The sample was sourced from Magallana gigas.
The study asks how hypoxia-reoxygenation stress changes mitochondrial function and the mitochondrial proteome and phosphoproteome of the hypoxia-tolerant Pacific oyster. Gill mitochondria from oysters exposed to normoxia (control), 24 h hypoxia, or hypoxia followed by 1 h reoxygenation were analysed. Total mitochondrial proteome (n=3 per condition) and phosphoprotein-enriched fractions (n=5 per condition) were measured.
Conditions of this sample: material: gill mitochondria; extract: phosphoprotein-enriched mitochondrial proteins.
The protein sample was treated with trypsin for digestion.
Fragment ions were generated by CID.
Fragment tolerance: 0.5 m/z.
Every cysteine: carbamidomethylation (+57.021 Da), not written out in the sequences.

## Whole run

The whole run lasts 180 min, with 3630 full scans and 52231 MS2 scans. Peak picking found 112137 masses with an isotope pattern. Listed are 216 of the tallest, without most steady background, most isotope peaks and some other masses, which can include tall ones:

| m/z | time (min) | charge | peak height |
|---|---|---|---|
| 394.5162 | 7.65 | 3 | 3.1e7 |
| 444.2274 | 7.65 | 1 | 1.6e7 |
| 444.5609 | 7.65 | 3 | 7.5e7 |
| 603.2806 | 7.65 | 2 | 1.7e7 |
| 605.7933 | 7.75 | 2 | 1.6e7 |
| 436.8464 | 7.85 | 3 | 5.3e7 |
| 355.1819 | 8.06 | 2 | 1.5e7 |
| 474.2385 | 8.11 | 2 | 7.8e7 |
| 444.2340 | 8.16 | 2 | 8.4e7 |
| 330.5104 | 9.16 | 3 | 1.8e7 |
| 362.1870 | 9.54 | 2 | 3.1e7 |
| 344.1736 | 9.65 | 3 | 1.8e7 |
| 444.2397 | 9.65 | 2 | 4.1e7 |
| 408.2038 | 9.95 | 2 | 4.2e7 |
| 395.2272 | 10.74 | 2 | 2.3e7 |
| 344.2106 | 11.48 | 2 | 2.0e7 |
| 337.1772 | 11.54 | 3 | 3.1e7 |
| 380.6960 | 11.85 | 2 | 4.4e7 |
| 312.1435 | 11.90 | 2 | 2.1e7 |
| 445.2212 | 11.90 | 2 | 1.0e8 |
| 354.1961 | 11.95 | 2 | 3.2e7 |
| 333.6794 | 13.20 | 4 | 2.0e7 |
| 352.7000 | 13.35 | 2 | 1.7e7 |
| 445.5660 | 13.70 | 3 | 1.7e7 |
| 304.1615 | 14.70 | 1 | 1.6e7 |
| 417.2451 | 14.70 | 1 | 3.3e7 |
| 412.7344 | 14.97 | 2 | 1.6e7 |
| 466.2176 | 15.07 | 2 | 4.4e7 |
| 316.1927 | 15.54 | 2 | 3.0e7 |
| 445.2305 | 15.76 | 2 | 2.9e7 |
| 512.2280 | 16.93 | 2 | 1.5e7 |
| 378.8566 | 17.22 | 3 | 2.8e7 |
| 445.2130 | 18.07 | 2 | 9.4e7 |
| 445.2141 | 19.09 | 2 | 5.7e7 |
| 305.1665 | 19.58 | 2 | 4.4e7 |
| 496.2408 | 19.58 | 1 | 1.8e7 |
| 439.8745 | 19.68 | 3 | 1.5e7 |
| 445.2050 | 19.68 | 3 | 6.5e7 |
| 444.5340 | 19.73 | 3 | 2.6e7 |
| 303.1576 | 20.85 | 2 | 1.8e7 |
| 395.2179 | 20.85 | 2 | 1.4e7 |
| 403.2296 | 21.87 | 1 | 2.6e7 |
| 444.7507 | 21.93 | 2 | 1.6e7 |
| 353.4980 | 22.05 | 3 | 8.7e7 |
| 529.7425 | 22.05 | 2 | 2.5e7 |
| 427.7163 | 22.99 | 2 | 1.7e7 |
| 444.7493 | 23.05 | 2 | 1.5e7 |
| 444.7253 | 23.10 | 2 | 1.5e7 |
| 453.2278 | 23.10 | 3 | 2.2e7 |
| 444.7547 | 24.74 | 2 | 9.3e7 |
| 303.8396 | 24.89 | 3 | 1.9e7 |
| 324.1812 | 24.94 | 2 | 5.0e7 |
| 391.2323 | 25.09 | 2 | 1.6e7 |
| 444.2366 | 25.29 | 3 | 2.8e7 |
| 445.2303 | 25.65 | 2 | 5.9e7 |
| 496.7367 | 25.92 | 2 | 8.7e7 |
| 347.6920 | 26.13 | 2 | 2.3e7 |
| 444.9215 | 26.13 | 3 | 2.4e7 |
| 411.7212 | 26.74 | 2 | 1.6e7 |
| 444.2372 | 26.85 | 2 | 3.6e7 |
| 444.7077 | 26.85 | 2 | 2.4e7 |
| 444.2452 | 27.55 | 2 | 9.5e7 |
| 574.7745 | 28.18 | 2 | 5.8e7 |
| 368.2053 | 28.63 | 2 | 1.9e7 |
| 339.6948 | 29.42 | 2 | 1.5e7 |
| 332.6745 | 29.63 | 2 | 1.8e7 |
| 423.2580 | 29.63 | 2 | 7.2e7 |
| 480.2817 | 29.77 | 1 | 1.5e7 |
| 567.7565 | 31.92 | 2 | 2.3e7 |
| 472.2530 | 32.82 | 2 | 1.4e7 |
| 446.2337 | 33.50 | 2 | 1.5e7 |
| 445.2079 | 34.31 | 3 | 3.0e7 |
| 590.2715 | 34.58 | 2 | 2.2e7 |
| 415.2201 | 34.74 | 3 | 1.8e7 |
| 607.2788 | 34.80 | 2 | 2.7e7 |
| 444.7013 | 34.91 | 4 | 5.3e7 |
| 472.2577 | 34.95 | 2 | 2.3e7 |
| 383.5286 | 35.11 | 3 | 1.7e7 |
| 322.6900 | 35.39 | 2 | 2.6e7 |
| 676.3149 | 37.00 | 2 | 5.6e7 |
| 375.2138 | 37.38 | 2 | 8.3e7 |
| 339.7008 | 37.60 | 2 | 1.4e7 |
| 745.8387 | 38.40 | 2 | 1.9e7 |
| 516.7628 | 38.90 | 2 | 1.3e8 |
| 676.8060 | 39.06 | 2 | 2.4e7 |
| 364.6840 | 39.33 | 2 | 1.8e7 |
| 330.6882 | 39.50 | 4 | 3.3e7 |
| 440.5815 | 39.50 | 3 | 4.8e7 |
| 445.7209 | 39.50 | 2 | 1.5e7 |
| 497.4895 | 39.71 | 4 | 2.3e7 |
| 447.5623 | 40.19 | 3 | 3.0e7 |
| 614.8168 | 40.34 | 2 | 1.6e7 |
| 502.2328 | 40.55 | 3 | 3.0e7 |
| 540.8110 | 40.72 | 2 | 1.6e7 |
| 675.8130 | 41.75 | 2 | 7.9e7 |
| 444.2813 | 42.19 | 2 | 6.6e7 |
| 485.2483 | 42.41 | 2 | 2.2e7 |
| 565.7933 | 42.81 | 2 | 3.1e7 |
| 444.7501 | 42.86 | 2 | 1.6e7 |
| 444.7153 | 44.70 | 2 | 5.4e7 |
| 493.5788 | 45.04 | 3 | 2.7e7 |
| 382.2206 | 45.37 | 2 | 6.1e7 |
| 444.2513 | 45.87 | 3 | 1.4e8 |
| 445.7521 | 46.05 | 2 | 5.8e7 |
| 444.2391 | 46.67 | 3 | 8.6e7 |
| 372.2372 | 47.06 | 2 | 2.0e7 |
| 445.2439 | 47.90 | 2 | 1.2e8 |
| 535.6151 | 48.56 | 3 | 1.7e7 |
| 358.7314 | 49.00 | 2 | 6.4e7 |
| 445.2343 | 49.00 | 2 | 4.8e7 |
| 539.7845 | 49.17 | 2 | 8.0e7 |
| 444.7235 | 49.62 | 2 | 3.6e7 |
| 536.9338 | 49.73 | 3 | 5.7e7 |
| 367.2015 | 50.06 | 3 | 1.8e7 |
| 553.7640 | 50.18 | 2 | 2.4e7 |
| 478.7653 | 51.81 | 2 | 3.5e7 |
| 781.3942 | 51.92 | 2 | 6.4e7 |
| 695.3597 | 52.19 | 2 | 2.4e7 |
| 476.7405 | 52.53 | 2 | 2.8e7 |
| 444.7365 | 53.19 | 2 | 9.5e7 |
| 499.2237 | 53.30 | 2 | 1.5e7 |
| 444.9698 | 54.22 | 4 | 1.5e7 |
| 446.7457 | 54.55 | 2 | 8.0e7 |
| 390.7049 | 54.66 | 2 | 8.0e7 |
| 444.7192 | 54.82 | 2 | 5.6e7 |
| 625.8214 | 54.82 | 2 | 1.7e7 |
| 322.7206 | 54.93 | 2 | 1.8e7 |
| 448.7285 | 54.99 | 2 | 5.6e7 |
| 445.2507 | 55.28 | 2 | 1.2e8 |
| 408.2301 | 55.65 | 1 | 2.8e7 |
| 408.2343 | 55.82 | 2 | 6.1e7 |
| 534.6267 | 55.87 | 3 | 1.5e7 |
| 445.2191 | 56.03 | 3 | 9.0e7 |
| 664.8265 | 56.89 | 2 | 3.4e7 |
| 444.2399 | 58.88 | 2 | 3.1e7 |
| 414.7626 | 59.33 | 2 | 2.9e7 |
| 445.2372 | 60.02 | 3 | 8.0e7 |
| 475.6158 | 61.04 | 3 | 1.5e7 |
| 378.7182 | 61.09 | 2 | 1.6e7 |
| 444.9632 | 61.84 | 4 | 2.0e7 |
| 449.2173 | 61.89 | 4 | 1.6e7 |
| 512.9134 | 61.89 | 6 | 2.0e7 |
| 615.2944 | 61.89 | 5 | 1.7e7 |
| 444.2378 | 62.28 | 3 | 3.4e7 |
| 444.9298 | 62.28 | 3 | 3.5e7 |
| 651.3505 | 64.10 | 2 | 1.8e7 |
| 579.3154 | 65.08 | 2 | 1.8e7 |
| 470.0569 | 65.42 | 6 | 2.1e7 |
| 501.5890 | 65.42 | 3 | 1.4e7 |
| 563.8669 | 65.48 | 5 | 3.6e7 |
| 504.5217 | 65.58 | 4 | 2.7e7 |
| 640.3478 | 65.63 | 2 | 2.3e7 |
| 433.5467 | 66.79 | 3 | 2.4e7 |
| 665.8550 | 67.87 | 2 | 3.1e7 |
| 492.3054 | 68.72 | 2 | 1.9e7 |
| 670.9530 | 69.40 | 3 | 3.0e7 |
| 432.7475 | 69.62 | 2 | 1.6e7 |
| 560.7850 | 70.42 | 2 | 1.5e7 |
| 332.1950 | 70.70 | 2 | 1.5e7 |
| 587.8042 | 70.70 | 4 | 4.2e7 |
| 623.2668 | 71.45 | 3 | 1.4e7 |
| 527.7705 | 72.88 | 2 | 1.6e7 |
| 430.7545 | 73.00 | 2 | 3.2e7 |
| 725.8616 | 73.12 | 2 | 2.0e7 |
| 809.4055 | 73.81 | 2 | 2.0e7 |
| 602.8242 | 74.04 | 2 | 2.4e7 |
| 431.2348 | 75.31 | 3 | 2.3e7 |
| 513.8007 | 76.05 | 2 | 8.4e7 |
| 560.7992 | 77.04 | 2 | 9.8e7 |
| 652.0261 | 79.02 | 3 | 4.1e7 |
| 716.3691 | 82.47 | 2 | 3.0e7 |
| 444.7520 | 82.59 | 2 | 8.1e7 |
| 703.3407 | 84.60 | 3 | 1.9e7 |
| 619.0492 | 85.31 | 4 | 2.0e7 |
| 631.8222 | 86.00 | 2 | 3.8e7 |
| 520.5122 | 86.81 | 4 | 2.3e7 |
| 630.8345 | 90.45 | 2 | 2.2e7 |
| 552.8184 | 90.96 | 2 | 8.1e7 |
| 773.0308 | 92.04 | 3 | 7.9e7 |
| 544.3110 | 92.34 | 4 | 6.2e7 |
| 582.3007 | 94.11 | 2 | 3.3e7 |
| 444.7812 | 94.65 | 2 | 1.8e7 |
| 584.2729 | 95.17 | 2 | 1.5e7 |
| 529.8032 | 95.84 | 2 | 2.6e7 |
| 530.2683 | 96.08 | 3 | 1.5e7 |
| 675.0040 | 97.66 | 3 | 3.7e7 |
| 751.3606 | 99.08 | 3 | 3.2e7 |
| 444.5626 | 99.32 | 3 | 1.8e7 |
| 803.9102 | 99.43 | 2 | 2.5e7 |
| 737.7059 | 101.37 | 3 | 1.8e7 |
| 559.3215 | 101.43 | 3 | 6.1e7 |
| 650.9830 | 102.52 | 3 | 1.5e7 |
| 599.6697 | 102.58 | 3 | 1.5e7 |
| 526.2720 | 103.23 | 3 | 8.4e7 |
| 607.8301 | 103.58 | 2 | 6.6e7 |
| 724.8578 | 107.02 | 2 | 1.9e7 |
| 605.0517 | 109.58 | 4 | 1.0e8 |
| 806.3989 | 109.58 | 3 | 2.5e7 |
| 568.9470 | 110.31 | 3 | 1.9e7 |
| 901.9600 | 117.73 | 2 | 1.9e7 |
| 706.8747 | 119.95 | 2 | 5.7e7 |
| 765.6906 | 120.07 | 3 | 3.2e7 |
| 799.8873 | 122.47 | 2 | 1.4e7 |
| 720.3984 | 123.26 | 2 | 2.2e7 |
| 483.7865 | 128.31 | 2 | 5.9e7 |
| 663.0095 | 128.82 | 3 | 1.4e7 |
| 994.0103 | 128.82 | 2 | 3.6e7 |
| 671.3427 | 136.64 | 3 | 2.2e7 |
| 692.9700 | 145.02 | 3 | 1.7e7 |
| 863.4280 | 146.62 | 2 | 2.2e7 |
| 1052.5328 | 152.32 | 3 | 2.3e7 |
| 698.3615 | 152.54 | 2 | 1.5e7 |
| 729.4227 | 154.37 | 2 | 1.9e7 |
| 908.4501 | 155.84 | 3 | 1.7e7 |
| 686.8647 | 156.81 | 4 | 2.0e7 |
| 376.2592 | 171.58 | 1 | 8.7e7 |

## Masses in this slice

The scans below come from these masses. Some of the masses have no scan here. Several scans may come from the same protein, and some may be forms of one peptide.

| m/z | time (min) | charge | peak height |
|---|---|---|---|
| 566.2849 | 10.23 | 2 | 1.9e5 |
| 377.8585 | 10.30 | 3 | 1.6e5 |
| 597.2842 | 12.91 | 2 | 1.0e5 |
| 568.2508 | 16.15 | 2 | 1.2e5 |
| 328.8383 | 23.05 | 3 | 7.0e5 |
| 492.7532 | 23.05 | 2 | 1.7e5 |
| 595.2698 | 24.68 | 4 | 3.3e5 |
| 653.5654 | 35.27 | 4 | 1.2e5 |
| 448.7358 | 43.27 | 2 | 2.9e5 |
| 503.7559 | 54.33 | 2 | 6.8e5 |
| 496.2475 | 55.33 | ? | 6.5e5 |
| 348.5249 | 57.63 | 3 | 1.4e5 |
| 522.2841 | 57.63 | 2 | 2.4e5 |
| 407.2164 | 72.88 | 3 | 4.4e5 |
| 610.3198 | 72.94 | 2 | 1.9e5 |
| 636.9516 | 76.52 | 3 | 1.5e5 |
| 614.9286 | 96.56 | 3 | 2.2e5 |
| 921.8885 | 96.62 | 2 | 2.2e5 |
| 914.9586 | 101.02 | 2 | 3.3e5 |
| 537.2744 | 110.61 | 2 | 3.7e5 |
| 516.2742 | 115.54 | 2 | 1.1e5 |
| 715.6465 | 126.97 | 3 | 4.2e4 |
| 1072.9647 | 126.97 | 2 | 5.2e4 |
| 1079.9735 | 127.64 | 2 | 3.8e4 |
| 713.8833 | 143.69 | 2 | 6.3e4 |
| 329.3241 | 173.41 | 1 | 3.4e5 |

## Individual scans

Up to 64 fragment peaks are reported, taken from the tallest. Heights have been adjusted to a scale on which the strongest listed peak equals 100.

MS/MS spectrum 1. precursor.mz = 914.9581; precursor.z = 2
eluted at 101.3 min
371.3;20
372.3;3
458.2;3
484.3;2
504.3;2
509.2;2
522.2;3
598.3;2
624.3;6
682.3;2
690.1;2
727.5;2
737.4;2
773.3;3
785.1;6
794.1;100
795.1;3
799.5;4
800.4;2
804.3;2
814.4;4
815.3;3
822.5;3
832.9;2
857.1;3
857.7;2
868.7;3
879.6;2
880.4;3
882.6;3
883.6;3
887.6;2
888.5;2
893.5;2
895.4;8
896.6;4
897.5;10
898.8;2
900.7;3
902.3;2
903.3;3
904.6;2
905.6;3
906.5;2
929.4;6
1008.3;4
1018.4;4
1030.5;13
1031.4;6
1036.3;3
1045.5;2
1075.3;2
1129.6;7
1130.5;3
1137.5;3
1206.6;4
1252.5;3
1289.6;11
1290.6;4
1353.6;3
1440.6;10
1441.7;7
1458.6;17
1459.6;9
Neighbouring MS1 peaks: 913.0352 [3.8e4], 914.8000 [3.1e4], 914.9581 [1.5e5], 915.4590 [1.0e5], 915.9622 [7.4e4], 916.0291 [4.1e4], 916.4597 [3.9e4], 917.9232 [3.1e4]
Ions assigned:
y3 371.3
y4 484.3
y5 598.3
y6 727.5
y7 814.4
y8 929.4
y9 1030.5
y10 1129.6
y11 1289.6
y14^2+ 794.1
b13 1458.6
b5-H2O 522.2
b6-H2O 682.3
b13-H2O 1440.6
y3 iso1 372.3
y7 iso1 815.3
y9 iso1 1031.4
y10 iso1 1130.5
y11 iso1 1290.6
b13 iso1 1459.6
Top candidate: ELPSLCVTDSENIPVR
Estimated probability: 99%
Not ruled out: n/a
Source protein: WSC domain-containing protein (A0A8W8NJY1, Magallana gigas)

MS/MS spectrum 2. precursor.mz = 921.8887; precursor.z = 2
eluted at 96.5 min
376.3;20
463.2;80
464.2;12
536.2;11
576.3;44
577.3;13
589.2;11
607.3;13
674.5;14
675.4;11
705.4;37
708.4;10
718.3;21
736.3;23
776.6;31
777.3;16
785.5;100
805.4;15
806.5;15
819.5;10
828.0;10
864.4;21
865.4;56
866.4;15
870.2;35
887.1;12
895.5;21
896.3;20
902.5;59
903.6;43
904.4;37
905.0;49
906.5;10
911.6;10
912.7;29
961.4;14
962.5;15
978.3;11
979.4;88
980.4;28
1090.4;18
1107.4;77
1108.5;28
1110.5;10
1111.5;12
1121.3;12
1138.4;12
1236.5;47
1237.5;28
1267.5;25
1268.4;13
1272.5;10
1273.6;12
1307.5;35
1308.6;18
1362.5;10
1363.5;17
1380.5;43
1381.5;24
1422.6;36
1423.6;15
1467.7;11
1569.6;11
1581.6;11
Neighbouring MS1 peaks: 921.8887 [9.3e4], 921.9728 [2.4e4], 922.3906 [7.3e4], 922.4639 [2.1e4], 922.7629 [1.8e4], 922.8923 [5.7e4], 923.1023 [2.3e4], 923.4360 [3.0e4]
Ions assigned:
y3 376.3
y4 463.2
y5 576.3
y6 705.4
y7 865.4
y8 979.4
y9 1107.4
y10 1236.5
y11 1307.5
y12 1422.6
y13 1569.6
y13^2+ 785.5
b4 536.2
b5 607.3
b6 736.3
b7 864.4
b8 978.3
b9 1138.4
b10 1267.5
b11 1380.5
b12 1467.7
b13 1581.6
y9-NH3 1090.4
b5-H2O 589.2
b6-H2O 718.3
b11-H2O 1362.5
b11-NH3 1363.5
a6 708.4
b8-NH3 or y8-H2O 961.4
precursor-H2O^2+ 912.7
y4 iso1 464.2
y5 iso1 577.3
y7 iso1 866.4
y8 iso1 980.4
y9 iso1 1108.5
y10 iso1 1237.5
b10 iso1 1268.4
y11 iso1 1308.6
b11 iso1 1381.5
y12 iso1 1423.6
Top candidate: SWFDAEQNCELSNSR
Estimated probability: 99%
Not ruled out: n/a
Source protein: WSC domain-containing protein (A0A8W8NJY1, Magallana gigas)

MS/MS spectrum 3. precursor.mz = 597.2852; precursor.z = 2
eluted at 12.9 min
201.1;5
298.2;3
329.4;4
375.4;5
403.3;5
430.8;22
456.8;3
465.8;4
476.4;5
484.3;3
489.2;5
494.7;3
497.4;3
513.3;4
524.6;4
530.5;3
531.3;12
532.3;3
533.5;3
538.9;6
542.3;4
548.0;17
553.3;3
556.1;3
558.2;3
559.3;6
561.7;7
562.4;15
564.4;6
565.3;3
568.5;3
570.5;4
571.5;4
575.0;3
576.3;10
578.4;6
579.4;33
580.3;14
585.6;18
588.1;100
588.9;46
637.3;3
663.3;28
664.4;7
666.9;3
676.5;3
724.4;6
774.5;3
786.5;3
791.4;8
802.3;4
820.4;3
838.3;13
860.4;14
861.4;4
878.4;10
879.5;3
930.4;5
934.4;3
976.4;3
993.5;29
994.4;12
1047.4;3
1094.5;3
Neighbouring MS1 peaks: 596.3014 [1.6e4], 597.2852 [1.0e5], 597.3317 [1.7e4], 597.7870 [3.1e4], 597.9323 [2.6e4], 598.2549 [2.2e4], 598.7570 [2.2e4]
Ions assigned:
y4 489.2
y5 576.3
y6 663.3
y7 791.4
y8 878.4
y9 993.5
y10 1094.5
y10^2+ 548.0
b2 201.1
b4 403.3
b5 531.3
b8 820.4
b9 934.4
b10 1047.4
y5-NH3 559.3
y7-NH3 774.5
y8-H2O 860.4
y8-H2O^2+ 430.8
y9-NH3 976.4
b3-H2O 298.2
b5-H2O 513.3
b8-H2O 802.3
precursor-H2O^2+ 588.1
b5 iso1 532.3
y6 iso1 664.4
y8 iso1 879.5
y9 iso1 994.4
Top candidate: VTDSQSSDNIK
Estimated probability: 99%
Not ruled out: n/a
Source protein: SH3 domain-containing protein (A0A8W8I9T0, Magallana gigas)

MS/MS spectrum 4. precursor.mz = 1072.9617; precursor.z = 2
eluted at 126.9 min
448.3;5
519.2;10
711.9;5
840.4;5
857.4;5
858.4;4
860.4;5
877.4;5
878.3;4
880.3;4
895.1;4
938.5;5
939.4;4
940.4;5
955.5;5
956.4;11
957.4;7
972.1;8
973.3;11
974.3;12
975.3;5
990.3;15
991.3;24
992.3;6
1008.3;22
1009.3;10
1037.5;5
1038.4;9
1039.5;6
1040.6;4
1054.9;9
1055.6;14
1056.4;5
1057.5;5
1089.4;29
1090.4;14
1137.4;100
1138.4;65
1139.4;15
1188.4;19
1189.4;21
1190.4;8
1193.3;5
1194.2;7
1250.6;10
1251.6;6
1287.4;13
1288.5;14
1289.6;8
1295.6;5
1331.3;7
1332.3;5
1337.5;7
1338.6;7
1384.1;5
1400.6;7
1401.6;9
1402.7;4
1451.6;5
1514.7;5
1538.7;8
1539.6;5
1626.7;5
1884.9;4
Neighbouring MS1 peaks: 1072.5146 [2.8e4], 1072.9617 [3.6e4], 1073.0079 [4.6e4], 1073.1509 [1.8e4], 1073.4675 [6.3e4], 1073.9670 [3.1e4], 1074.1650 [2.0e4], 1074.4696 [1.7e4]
Ions assigned:
y4 519.2
y7 880.3
y9 1137.4
y10 1250.6
y11 1337.5
y12 1451.6
y13 1538.7
b8 895.1
b9 1008.3
b14 1626.7
b8-H2O 877.4
b9-H2O 990.3
b9-NH3 991.3
b9-NH3 iso1 992.3
b9 iso1 1009.3
y9 iso1 1138.4
y10 iso1 1251.6
y11 iso1 1338.6
y13 iso1 1539.6
Top candidate: SEDFQSNSLPCDFVAWDK
Estimated probability: 99%
Not ruled out: n/a
Source protein: EF-hand domain-containing protein (A0A8W8JP50, Magallana gigas)

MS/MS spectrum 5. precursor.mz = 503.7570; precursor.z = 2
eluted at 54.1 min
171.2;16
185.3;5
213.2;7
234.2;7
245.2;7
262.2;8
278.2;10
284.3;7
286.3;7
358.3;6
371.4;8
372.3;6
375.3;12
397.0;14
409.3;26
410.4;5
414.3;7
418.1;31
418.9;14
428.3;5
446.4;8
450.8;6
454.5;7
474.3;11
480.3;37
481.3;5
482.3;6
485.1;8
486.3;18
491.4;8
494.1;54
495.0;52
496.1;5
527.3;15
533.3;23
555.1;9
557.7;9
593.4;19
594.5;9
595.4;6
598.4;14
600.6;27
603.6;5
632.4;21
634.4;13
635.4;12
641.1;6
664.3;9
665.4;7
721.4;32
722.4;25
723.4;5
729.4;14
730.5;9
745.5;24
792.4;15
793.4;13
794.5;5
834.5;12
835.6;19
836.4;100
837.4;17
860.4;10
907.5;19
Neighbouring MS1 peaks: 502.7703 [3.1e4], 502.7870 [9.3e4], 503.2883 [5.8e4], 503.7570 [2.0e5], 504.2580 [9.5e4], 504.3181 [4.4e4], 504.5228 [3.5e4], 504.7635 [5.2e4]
Ions assigned:
y2 278.2
y3 409.3
y4 480.3
y5 593.4
y6 721.4
y7 836.4
y8 907.5
y8^2+ 454.5
b2 171.2
b3 286.3
b4 414.3
b5 527.3
b6 598.4
b7 729.4
b8 860.4
y3 iso1 410.4
y4 iso1 481.3
y5 iso1 594.5
y7 iso1 837.4
Top candidate: VADQIAMMK
Estimated probability: 99%
Not ruled out: n/a
Source protein: Uncharacterized protein (A0A8W8IVL7, Magallana gigas)

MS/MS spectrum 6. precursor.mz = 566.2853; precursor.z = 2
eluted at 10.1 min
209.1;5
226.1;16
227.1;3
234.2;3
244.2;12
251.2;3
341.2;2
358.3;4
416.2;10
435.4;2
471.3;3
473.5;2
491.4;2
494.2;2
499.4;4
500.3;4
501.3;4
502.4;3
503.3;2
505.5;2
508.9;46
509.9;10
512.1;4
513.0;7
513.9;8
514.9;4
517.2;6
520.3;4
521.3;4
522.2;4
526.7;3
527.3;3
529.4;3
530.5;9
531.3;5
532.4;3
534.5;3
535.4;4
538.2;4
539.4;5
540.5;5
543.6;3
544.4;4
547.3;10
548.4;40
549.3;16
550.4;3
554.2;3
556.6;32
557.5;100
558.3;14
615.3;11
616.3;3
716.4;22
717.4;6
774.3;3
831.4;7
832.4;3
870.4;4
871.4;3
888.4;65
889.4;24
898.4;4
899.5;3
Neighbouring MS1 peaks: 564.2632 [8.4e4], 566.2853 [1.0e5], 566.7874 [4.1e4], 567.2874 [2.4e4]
Ions assigned:
y3 358.3
y4 471.3
y5 558.3
y6 615.3
y7 716.4
y8 831.4
y9 888.4
y10^2+ 508.9
b4 416.2
b5 517.2
b8 774.3
y3-NH3 341.2
b2-H2O or y2-H2O 226.1
y2 or b2 244.2
precursor-H2O^2+ 557.5
y6 iso1 616.3
y7 iso1 717.4
y8 iso1 832.4
y9 iso1 889.4
Top candidate: DKGDTGSINPK
Estimated probability: 99%
Not ruled out: n/a
Source protein: Calcium-binding mitochondrial carrier protein Aralar1 (CGI_10018434, K1QSK4, Magallana gigas)

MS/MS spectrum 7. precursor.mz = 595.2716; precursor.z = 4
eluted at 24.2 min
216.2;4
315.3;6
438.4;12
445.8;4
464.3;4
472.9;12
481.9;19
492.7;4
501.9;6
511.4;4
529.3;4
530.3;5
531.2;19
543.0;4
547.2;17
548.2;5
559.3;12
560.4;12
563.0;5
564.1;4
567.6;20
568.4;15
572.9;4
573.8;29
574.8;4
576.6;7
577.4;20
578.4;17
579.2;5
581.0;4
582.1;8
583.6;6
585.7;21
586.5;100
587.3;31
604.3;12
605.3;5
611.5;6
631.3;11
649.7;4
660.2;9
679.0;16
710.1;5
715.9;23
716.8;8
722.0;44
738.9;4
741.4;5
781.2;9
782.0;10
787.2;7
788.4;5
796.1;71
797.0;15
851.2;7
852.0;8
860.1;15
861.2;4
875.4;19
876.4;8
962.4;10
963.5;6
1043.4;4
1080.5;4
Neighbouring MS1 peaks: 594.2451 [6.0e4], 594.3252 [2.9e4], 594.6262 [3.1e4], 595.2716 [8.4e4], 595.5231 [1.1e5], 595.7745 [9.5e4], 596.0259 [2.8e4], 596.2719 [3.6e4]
Ions assigned:
y9^2+ 582.1
y11^2+ 710.1
y13^2+ 796.1
y14^2+ 860.1
y14^3+ 573.8
y17^3+ 679.0
y18^3+ 722.0
b2 216.2
b5 547.2
b6 660.2
y5-NH3 631.3
b5-NH3 530.3
a8 875.4
y13^3+ or y8^2+ 531.2
b5 iso1 548.2
Top candidate: SQESDIQN(deam)GQQTEQREEDKK
Estimated probability: 45%
Not ruled out: SQESDIQNGQ(deam)QTEQREEDKK 15%; SQESDIQNGQQ(deam)TEQREEDKK 15%
The peaks do not settle the modification site.
Source protein: SH3 domain-containing protein (A0A8W8I9T0, Magallana gigas), if the peptide is right

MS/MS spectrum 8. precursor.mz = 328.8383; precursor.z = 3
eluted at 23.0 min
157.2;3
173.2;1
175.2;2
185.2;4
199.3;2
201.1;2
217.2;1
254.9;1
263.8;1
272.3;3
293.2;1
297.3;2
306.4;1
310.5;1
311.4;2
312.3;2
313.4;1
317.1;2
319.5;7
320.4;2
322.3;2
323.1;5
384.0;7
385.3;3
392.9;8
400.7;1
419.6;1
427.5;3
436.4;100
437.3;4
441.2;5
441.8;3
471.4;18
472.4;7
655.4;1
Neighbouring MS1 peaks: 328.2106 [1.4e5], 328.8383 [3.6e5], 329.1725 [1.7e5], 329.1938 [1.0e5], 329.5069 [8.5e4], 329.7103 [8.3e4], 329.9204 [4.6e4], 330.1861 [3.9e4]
Ions assigned:
y3^2+ 199.3
y6^2+ 392.9
y7^2+ 436.4
b2 201.1
b4-H2O 441.2
Top candidate: ISEEELHK
Estimated probability: 99%
Not ruled out: n/a
Source protein: EF-hand domain-containing protein (A0A8W8JP50, Magallana gigas)

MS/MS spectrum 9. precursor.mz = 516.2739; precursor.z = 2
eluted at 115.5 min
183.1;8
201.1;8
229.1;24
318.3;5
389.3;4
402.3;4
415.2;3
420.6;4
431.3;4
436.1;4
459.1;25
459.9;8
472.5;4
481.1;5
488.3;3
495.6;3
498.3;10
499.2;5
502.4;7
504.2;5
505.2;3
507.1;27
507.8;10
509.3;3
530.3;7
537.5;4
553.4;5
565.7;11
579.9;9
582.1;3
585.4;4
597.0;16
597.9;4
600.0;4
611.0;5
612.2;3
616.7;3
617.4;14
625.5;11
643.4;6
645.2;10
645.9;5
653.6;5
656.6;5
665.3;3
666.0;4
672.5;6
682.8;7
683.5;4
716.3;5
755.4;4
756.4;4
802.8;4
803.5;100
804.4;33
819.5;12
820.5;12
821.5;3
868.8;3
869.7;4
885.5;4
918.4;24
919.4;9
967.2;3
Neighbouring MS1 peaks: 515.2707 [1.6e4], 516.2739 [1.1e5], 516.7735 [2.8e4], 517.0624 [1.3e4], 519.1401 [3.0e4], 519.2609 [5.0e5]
Ions assigned:
y3 389.3
y4 502.4
y5 617.4
y6 803.5
y7 918.4
b2 229.1
b3 415.2
b4 530.3
b5 643.4
b6 756.4
b7 885.5
a2 201.1
precursor-H2O^2+ 507.1
y6 iso1 804.4
y7 iso1 919.4
Top candidate: IDWDLLEK
Estimated probability: 99%
Not ruled out: n/a
Source protein: Protein kinase C (A0A8W8HS95, Magallana gigas)

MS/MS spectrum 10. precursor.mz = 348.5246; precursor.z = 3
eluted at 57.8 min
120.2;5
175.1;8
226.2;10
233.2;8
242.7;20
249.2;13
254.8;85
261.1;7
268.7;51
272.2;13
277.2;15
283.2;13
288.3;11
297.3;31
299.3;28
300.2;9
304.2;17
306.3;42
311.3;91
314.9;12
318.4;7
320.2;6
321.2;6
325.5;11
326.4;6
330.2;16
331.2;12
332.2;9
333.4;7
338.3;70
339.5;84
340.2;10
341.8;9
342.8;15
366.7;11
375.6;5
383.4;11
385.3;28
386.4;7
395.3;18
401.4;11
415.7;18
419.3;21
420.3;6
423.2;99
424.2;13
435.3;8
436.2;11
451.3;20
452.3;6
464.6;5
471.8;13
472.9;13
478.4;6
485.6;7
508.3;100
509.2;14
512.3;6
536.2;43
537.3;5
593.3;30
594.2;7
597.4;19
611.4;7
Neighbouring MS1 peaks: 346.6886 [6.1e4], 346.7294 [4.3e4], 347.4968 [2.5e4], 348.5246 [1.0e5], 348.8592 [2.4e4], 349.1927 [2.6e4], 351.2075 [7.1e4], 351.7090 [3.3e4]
Ions assigned:
y1 175.1
y2 338.3
y3 451.3
y4 508.3
y4^2+ 254.8
y5^2+ 311.3
b4 423.2
b5 536.2
b5^2+ 268.7
b6 593.3
b6^2+ 297.3
b8^2+ 435.3
y2-H2O 320.2
y2-NH3 321.2
b6-H2O^2+ 288.3
precursor-H2O^3+ 342.8
b4 iso1 424.2
y3 iso1 452.3
y4 iso1 509.2
b5 iso1 537.3
b6 iso1 594.2
Top candidate: HEGVLGLYR
Estimated probability: 99%
Not ruled out: n/a
Source protein: Calcium-binding mitochondrial carrier protein Aralar1 (CGI_10018434, K1QSK4, Magallana gigas)

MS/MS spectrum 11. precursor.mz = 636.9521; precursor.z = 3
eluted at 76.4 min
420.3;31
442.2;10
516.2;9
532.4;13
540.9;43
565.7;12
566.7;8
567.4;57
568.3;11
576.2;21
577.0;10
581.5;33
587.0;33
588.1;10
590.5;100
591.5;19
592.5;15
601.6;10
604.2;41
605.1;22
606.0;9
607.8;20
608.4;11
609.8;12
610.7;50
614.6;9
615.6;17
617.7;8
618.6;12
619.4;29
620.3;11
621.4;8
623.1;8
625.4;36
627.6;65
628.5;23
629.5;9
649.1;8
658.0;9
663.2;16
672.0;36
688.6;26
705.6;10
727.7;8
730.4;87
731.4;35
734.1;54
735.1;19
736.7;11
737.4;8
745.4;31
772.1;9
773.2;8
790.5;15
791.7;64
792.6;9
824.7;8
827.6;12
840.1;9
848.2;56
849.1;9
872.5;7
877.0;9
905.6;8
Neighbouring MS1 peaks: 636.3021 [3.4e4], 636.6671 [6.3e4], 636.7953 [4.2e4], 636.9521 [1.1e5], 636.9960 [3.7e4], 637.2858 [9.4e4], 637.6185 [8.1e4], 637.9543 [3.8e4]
Ions assigned:
y4 420.3
y5 567.4
y6 730.4
y10^2+ 608.4
b9^2+ 590.5
b10^2+ 672.0
b11^2+ 745.4
b13^2+ 824.7
b8^2+ or y13^3+ 540.9
y5 iso1 568.3
y6 iso1 731.4
Top candidate: CEKEFEE(me)NVYFGTSR
Estimated probability: 10%
Not ruled out: CEKEFE(me)ENVYFGTSR 10%; CEKE(me)FEENVYFGTSR 10%; CE(me)KEFEENVYFGTSR 10%
The peaks do not settle the modification site.
Source protein: Uncharacterized protein (A0A8W8IVL7, Magallana gigas), if the peptide is right

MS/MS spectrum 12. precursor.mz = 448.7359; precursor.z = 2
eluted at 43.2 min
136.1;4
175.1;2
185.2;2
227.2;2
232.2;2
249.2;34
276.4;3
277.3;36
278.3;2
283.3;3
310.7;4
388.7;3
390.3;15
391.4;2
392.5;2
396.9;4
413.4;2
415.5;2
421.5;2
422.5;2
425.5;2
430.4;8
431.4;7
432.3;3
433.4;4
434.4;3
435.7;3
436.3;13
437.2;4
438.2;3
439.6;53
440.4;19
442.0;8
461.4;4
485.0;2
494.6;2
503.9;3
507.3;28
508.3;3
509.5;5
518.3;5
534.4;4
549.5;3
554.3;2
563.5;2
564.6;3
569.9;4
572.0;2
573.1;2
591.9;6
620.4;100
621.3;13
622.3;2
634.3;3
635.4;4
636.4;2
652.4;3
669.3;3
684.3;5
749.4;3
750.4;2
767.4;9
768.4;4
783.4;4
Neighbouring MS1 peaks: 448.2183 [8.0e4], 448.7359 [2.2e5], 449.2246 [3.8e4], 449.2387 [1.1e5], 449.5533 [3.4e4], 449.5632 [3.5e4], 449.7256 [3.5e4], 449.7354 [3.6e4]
Ions assigned:
y1 175.1
y2 276.4
y3 436.3
y4 507.3
y5 620.4
y5^2+ 310.7
y6 783.4
b2 277.3
b3 390.3
b4 461.4
a2 249.2
a4 433.4
precursor-H2O^2+ 439.6
imm(Y) 136.1
b3 iso1 391.4
y3 iso1 437.2
y4 iso1 508.3
Top candidate: LYLACTR
Estimated probability: 99%
Not ruled out: n/a
Source protein: Calcium-binding mitochondrial carrier protein Aralar1 (CGI_10018434, K1QSK4, Magallana gigas)

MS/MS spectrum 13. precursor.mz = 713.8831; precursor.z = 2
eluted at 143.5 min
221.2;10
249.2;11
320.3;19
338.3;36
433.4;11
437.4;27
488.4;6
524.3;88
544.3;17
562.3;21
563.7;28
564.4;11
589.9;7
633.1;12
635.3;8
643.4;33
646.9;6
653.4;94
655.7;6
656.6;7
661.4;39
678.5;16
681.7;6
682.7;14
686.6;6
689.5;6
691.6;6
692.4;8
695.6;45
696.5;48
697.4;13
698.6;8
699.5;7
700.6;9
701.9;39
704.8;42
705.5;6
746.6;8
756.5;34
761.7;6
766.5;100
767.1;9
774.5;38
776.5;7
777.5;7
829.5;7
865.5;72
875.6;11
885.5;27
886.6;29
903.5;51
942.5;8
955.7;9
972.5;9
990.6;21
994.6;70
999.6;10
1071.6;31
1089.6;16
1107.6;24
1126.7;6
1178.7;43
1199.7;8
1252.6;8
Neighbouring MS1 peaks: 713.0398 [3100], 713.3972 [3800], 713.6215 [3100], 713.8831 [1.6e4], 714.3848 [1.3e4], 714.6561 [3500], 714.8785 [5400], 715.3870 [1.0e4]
Ions assigned:
y2 338.3
y3 437.4
y4 524.3
y5 653.4
y6 766.5
y7 865.5
y8 994.6
y9 1107.6
y10 1178.7
y10^2+ 589.9
b2 249.2
b4 433.4
b5 562.3
b6 661.4
b7 774.5
b8 903.5
b9 990.6
b10 1089.6
b11 1252.6
y5-H2O 635.3
b5-H2O 544.3
b6-H2O 643.4
b7-H2O 756.5
b8-H2O 885.5
b9-H2O 972.5
b10-H2O 1071.6
a2 221.2
b3 or y2-H2O 320.3
precursor-H2O^2+ 704.8
Top candidate: TFALEVLESVYR
Estimated probability: 99%
Not ruled out: n/a
Source protein: Calcium-binding mitochondrial carrier protein Aralar1 (CGI_10018434, K1QSK4, Magallana gigas)

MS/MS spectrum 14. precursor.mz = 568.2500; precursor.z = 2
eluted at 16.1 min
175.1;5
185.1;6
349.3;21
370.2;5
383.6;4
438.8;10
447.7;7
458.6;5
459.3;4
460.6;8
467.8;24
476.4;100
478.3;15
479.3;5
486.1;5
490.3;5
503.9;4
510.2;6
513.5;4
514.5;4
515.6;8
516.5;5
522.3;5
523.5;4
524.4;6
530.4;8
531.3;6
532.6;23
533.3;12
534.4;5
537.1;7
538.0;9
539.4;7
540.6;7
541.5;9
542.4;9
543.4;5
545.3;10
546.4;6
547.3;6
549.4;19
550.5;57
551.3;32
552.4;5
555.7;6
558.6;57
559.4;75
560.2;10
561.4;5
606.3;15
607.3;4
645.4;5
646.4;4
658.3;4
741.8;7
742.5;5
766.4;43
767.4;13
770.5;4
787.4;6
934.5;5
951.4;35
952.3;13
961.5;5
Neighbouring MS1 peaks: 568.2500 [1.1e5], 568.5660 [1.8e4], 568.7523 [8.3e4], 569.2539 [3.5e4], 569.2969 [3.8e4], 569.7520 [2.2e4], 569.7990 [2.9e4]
Ions assigned: no assignments
Top candidate: unassigned

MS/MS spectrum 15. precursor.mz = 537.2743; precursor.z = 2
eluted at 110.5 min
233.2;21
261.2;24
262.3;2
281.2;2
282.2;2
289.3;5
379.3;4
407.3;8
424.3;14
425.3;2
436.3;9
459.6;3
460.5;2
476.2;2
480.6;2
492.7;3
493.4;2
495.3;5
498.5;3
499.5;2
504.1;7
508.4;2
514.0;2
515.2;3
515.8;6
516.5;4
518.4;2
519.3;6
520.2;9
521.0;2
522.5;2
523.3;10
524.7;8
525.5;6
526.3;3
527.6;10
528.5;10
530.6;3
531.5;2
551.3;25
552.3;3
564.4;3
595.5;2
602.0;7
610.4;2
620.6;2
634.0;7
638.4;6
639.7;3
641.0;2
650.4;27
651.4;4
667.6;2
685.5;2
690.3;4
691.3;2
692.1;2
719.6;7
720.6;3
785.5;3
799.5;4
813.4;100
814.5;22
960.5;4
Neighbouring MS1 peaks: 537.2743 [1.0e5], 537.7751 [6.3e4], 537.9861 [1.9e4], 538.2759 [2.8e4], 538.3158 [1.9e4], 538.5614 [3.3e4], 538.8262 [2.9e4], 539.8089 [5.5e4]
Ions assigned:
y3 289.3
y4 436.3
y5 551.3
y6 650.4
y7 813.4
y7^2+ 407.3
y8 960.5
b2 261.2
b3 424.3
b4 523.3
b5 638.4
b6 785.5
a2 233.2
b3 iso1 425.3
y5 iso1 552.3
y6 iso1 651.4
y7 iso1 814.5
Top candidate: LFYVDFGGR
Estimated probability: 99%
Not ruled out: n/a
Source protein: Calcium-binding mitochondrial carrier protein Aralar1 (CGI_10018434, K1QSK4, Magallana gigas)

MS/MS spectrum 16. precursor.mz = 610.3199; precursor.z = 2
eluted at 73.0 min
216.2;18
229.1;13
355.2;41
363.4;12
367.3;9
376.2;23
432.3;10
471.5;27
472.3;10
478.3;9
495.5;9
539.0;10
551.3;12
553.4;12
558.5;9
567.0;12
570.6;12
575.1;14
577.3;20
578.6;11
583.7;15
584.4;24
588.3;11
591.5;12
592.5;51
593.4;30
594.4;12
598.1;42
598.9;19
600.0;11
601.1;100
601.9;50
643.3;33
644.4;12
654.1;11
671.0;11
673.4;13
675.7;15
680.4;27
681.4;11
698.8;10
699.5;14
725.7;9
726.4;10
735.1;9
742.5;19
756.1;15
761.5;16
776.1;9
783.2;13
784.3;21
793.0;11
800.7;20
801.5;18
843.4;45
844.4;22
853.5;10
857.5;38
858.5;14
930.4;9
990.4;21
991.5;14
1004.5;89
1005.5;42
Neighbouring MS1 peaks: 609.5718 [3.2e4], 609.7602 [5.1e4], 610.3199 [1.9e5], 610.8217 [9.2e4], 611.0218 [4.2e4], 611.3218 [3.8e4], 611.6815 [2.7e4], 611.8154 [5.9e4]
Ions assigned:
y3 367.3
y5 643.3
y6 742.5
y7 857.5
y8 1004.5
y9^2+ 567.0
b2 216.2
b4 478.3
b5 577.3
b7 853.5
precursor-H2O^2+ 601.1
y5 iso1 644.4
y7 iso1 858.5
y8 iso1 1005.5
Top candidate: SKFDVYLYGK
Estimated probability: 99%
Not ruled out: n/a
Source protein: Uncharacterized protein (A0A8W8IVL7, Magallana gigas)

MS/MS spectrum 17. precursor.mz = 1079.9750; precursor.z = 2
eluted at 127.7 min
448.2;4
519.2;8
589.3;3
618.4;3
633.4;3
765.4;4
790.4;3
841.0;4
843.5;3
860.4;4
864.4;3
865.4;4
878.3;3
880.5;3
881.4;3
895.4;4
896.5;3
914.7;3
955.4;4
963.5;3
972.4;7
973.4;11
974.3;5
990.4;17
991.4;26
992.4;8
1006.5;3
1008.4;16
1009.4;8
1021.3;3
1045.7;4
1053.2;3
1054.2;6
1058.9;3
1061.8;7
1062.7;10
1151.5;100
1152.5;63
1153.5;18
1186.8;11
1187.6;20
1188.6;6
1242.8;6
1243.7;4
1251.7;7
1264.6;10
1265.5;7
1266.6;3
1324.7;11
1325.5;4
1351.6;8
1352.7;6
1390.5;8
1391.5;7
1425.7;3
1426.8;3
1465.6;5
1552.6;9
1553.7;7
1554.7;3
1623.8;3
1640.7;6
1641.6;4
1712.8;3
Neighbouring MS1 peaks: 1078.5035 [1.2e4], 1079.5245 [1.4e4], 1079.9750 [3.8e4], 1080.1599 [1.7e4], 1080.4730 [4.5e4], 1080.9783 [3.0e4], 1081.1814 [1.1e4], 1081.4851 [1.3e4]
Ions assigned: no assignments
Top candidate: no peptide assigned

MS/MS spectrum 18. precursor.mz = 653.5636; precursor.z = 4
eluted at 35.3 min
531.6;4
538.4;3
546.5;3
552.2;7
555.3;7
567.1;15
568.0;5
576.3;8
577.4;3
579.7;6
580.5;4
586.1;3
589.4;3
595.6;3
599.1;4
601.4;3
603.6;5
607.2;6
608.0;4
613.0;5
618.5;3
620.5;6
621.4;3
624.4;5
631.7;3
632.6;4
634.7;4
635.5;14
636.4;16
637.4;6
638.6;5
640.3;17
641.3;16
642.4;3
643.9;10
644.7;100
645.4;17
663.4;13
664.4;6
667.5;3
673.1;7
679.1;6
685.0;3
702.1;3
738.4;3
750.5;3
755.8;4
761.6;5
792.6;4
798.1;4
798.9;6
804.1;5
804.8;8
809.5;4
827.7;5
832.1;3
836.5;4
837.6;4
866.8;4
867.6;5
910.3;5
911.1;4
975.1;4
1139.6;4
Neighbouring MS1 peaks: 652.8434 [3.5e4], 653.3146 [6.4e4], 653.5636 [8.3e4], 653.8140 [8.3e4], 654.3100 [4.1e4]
Ions assigned:
y5 576.3
y6 663.4
b12-H2O^2+ 636.4
y5 iso1 577.4
y6 iso1 664.4
Top candidate: VTQTEGKDSEDVKVTDSQSSDNIK via the M+1 peak
Estimated probability: 75%
Not ruled out: VTQTEGKDSEDVKVTDSQ(deam)SSDNIK 5%; VTQTEGKDSEDVKVTDSQSSDN(deam)IK 5%
Source protein: SH3 domain-containing protein (A0A8W8I9T0, Magallana gigas)

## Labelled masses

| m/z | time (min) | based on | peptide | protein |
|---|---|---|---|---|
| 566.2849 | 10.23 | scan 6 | DKGDTGSINPK | Calcium-binding mitochondrial carrier protein Aralar1 (K1QSK4) |
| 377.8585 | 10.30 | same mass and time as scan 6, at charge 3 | DKGDTGSINPK | Calcium-binding mitochondrial carrier protein Aralar1 (K1QSK4) |
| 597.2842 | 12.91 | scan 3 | VTDSQSSDNIK | SH3 domain-containing protein (A0A8W8I9T0) |
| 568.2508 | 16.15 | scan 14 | unknown | - |
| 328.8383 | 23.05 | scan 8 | ISEEELHK | EF-hand domain-containing protein (A0A8W8JP50) |
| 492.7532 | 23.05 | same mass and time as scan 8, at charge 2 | ISEEELHK | EF-hand domain-containing protein (A0A8W8JP50) |
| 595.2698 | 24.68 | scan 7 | SQESDIQN(deam)GQQTEQREEDKK (only a guess) | SH3 domain-containing protein (A0A8W8I9T0), if the peptide is right |
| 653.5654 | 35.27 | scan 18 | VTQTEGKDSEDVKVTDSQSSDNIK via the M+1 peak (modification uncertain) | SH3 domain-containing protein (A0A8W8I9T0) |
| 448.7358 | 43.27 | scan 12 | LYLACTR | Calcium-binding mitochondrial carrier protein Aralar1 (K1QSK4) |
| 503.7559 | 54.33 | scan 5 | VADQIAMMK | Uncharacterized protein (A0A8W8IVL7) |
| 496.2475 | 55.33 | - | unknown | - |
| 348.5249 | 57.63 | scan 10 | HEGVLGLYR | Calcium-binding mitochondrial carrier protein Aralar1 (K1QSK4) |
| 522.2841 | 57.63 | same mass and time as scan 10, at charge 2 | HEGVLGLYR | Calcium-binding mitochondrial carrier protein Aralar1 (K1QSK4) |
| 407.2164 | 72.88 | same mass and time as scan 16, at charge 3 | SKFDVYLYGK | Uncharacterized protein (A0A8W8IVL7) |
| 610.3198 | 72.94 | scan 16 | SKFDVYLYGK | Uncharacterized protein (A0A8W8IVL7) |
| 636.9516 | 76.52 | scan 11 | CEKEFEE(me)NVYFGTSR (only a guess) | Uncharacterized protein (A0A8W8IVL7), if the peptide is right |
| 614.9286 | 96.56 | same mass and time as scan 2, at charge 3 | SWFDAEQNCELSNSR | WSC domain-containing protein (A0A8W8NJY1) |
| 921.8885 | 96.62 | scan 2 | SWFDAEQNCELSNSR | WSC domain-containing protein (A0A8W8NJY1) |
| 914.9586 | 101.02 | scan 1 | ELPSLCVTDSENIPVR | WSC domain-containing protein (A0A8W8NJY1) |
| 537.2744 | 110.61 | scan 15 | LFYVDFGGR | Calcium-binding mitochondrial carrier protein Aralar1 (K1QSK4) |
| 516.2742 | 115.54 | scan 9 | IDWDLLEK | Protein kinase C (A0A8W8HS95) |
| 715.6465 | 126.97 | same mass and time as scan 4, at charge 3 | SEDFQSNSLPCDFVAWDK | EF-hand domain-containing protein (A0A8W8JP50) |
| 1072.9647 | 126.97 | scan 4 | SEDFQSNSLPCDFVAWDK | EF-hand domain-containing protein (A0A8W8JP50) |
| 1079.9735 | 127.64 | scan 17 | unknown | - |
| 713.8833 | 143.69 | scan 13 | TFALEVLESVYR | Calcium-binding mitochondrial carrier protein Aralar1 (K1QSK4) |
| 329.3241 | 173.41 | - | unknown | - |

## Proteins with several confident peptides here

- Scans 1 and 2: 2 peptides of WSC domain-containing protein (A0A8W8NJY1, Magallana gigas). These scans cover residues 295-325 of its 755 residues.
- Scans 3 and 18: 2 peptides of SH3 domain-containing protein (A0A8W8I9T0, Magallana gigas). These scans cover residues 209-232 of its 1755 residues. Scan 7 may belong here too.
- Scans 4 and 8: 2 peptides of EF-hand domain-containing protein (A0A8W8JP50, Magallana gigas). These scans cover residues 74-91 and 130-137 of its 145 residues.
- Scans 5 and 16: 2 peptides of Uncharacterized protein (A0A8W8IVL7, Magallana gigas). These scans cover residues 132-141 and 392-400 of its 422 residues. Scan 11 may belong here too.
- Scans 6, 10, 12, 13 and 15: 5 peptides of Calcium-binding mitochondrial carrier protein Aralar1 (CGI_10018434, K1QSK4, Magallana gigas). These scans cover residues 616-626, 681-687, 768-779, 831-839 and 1053-1061 of its 1114 residues.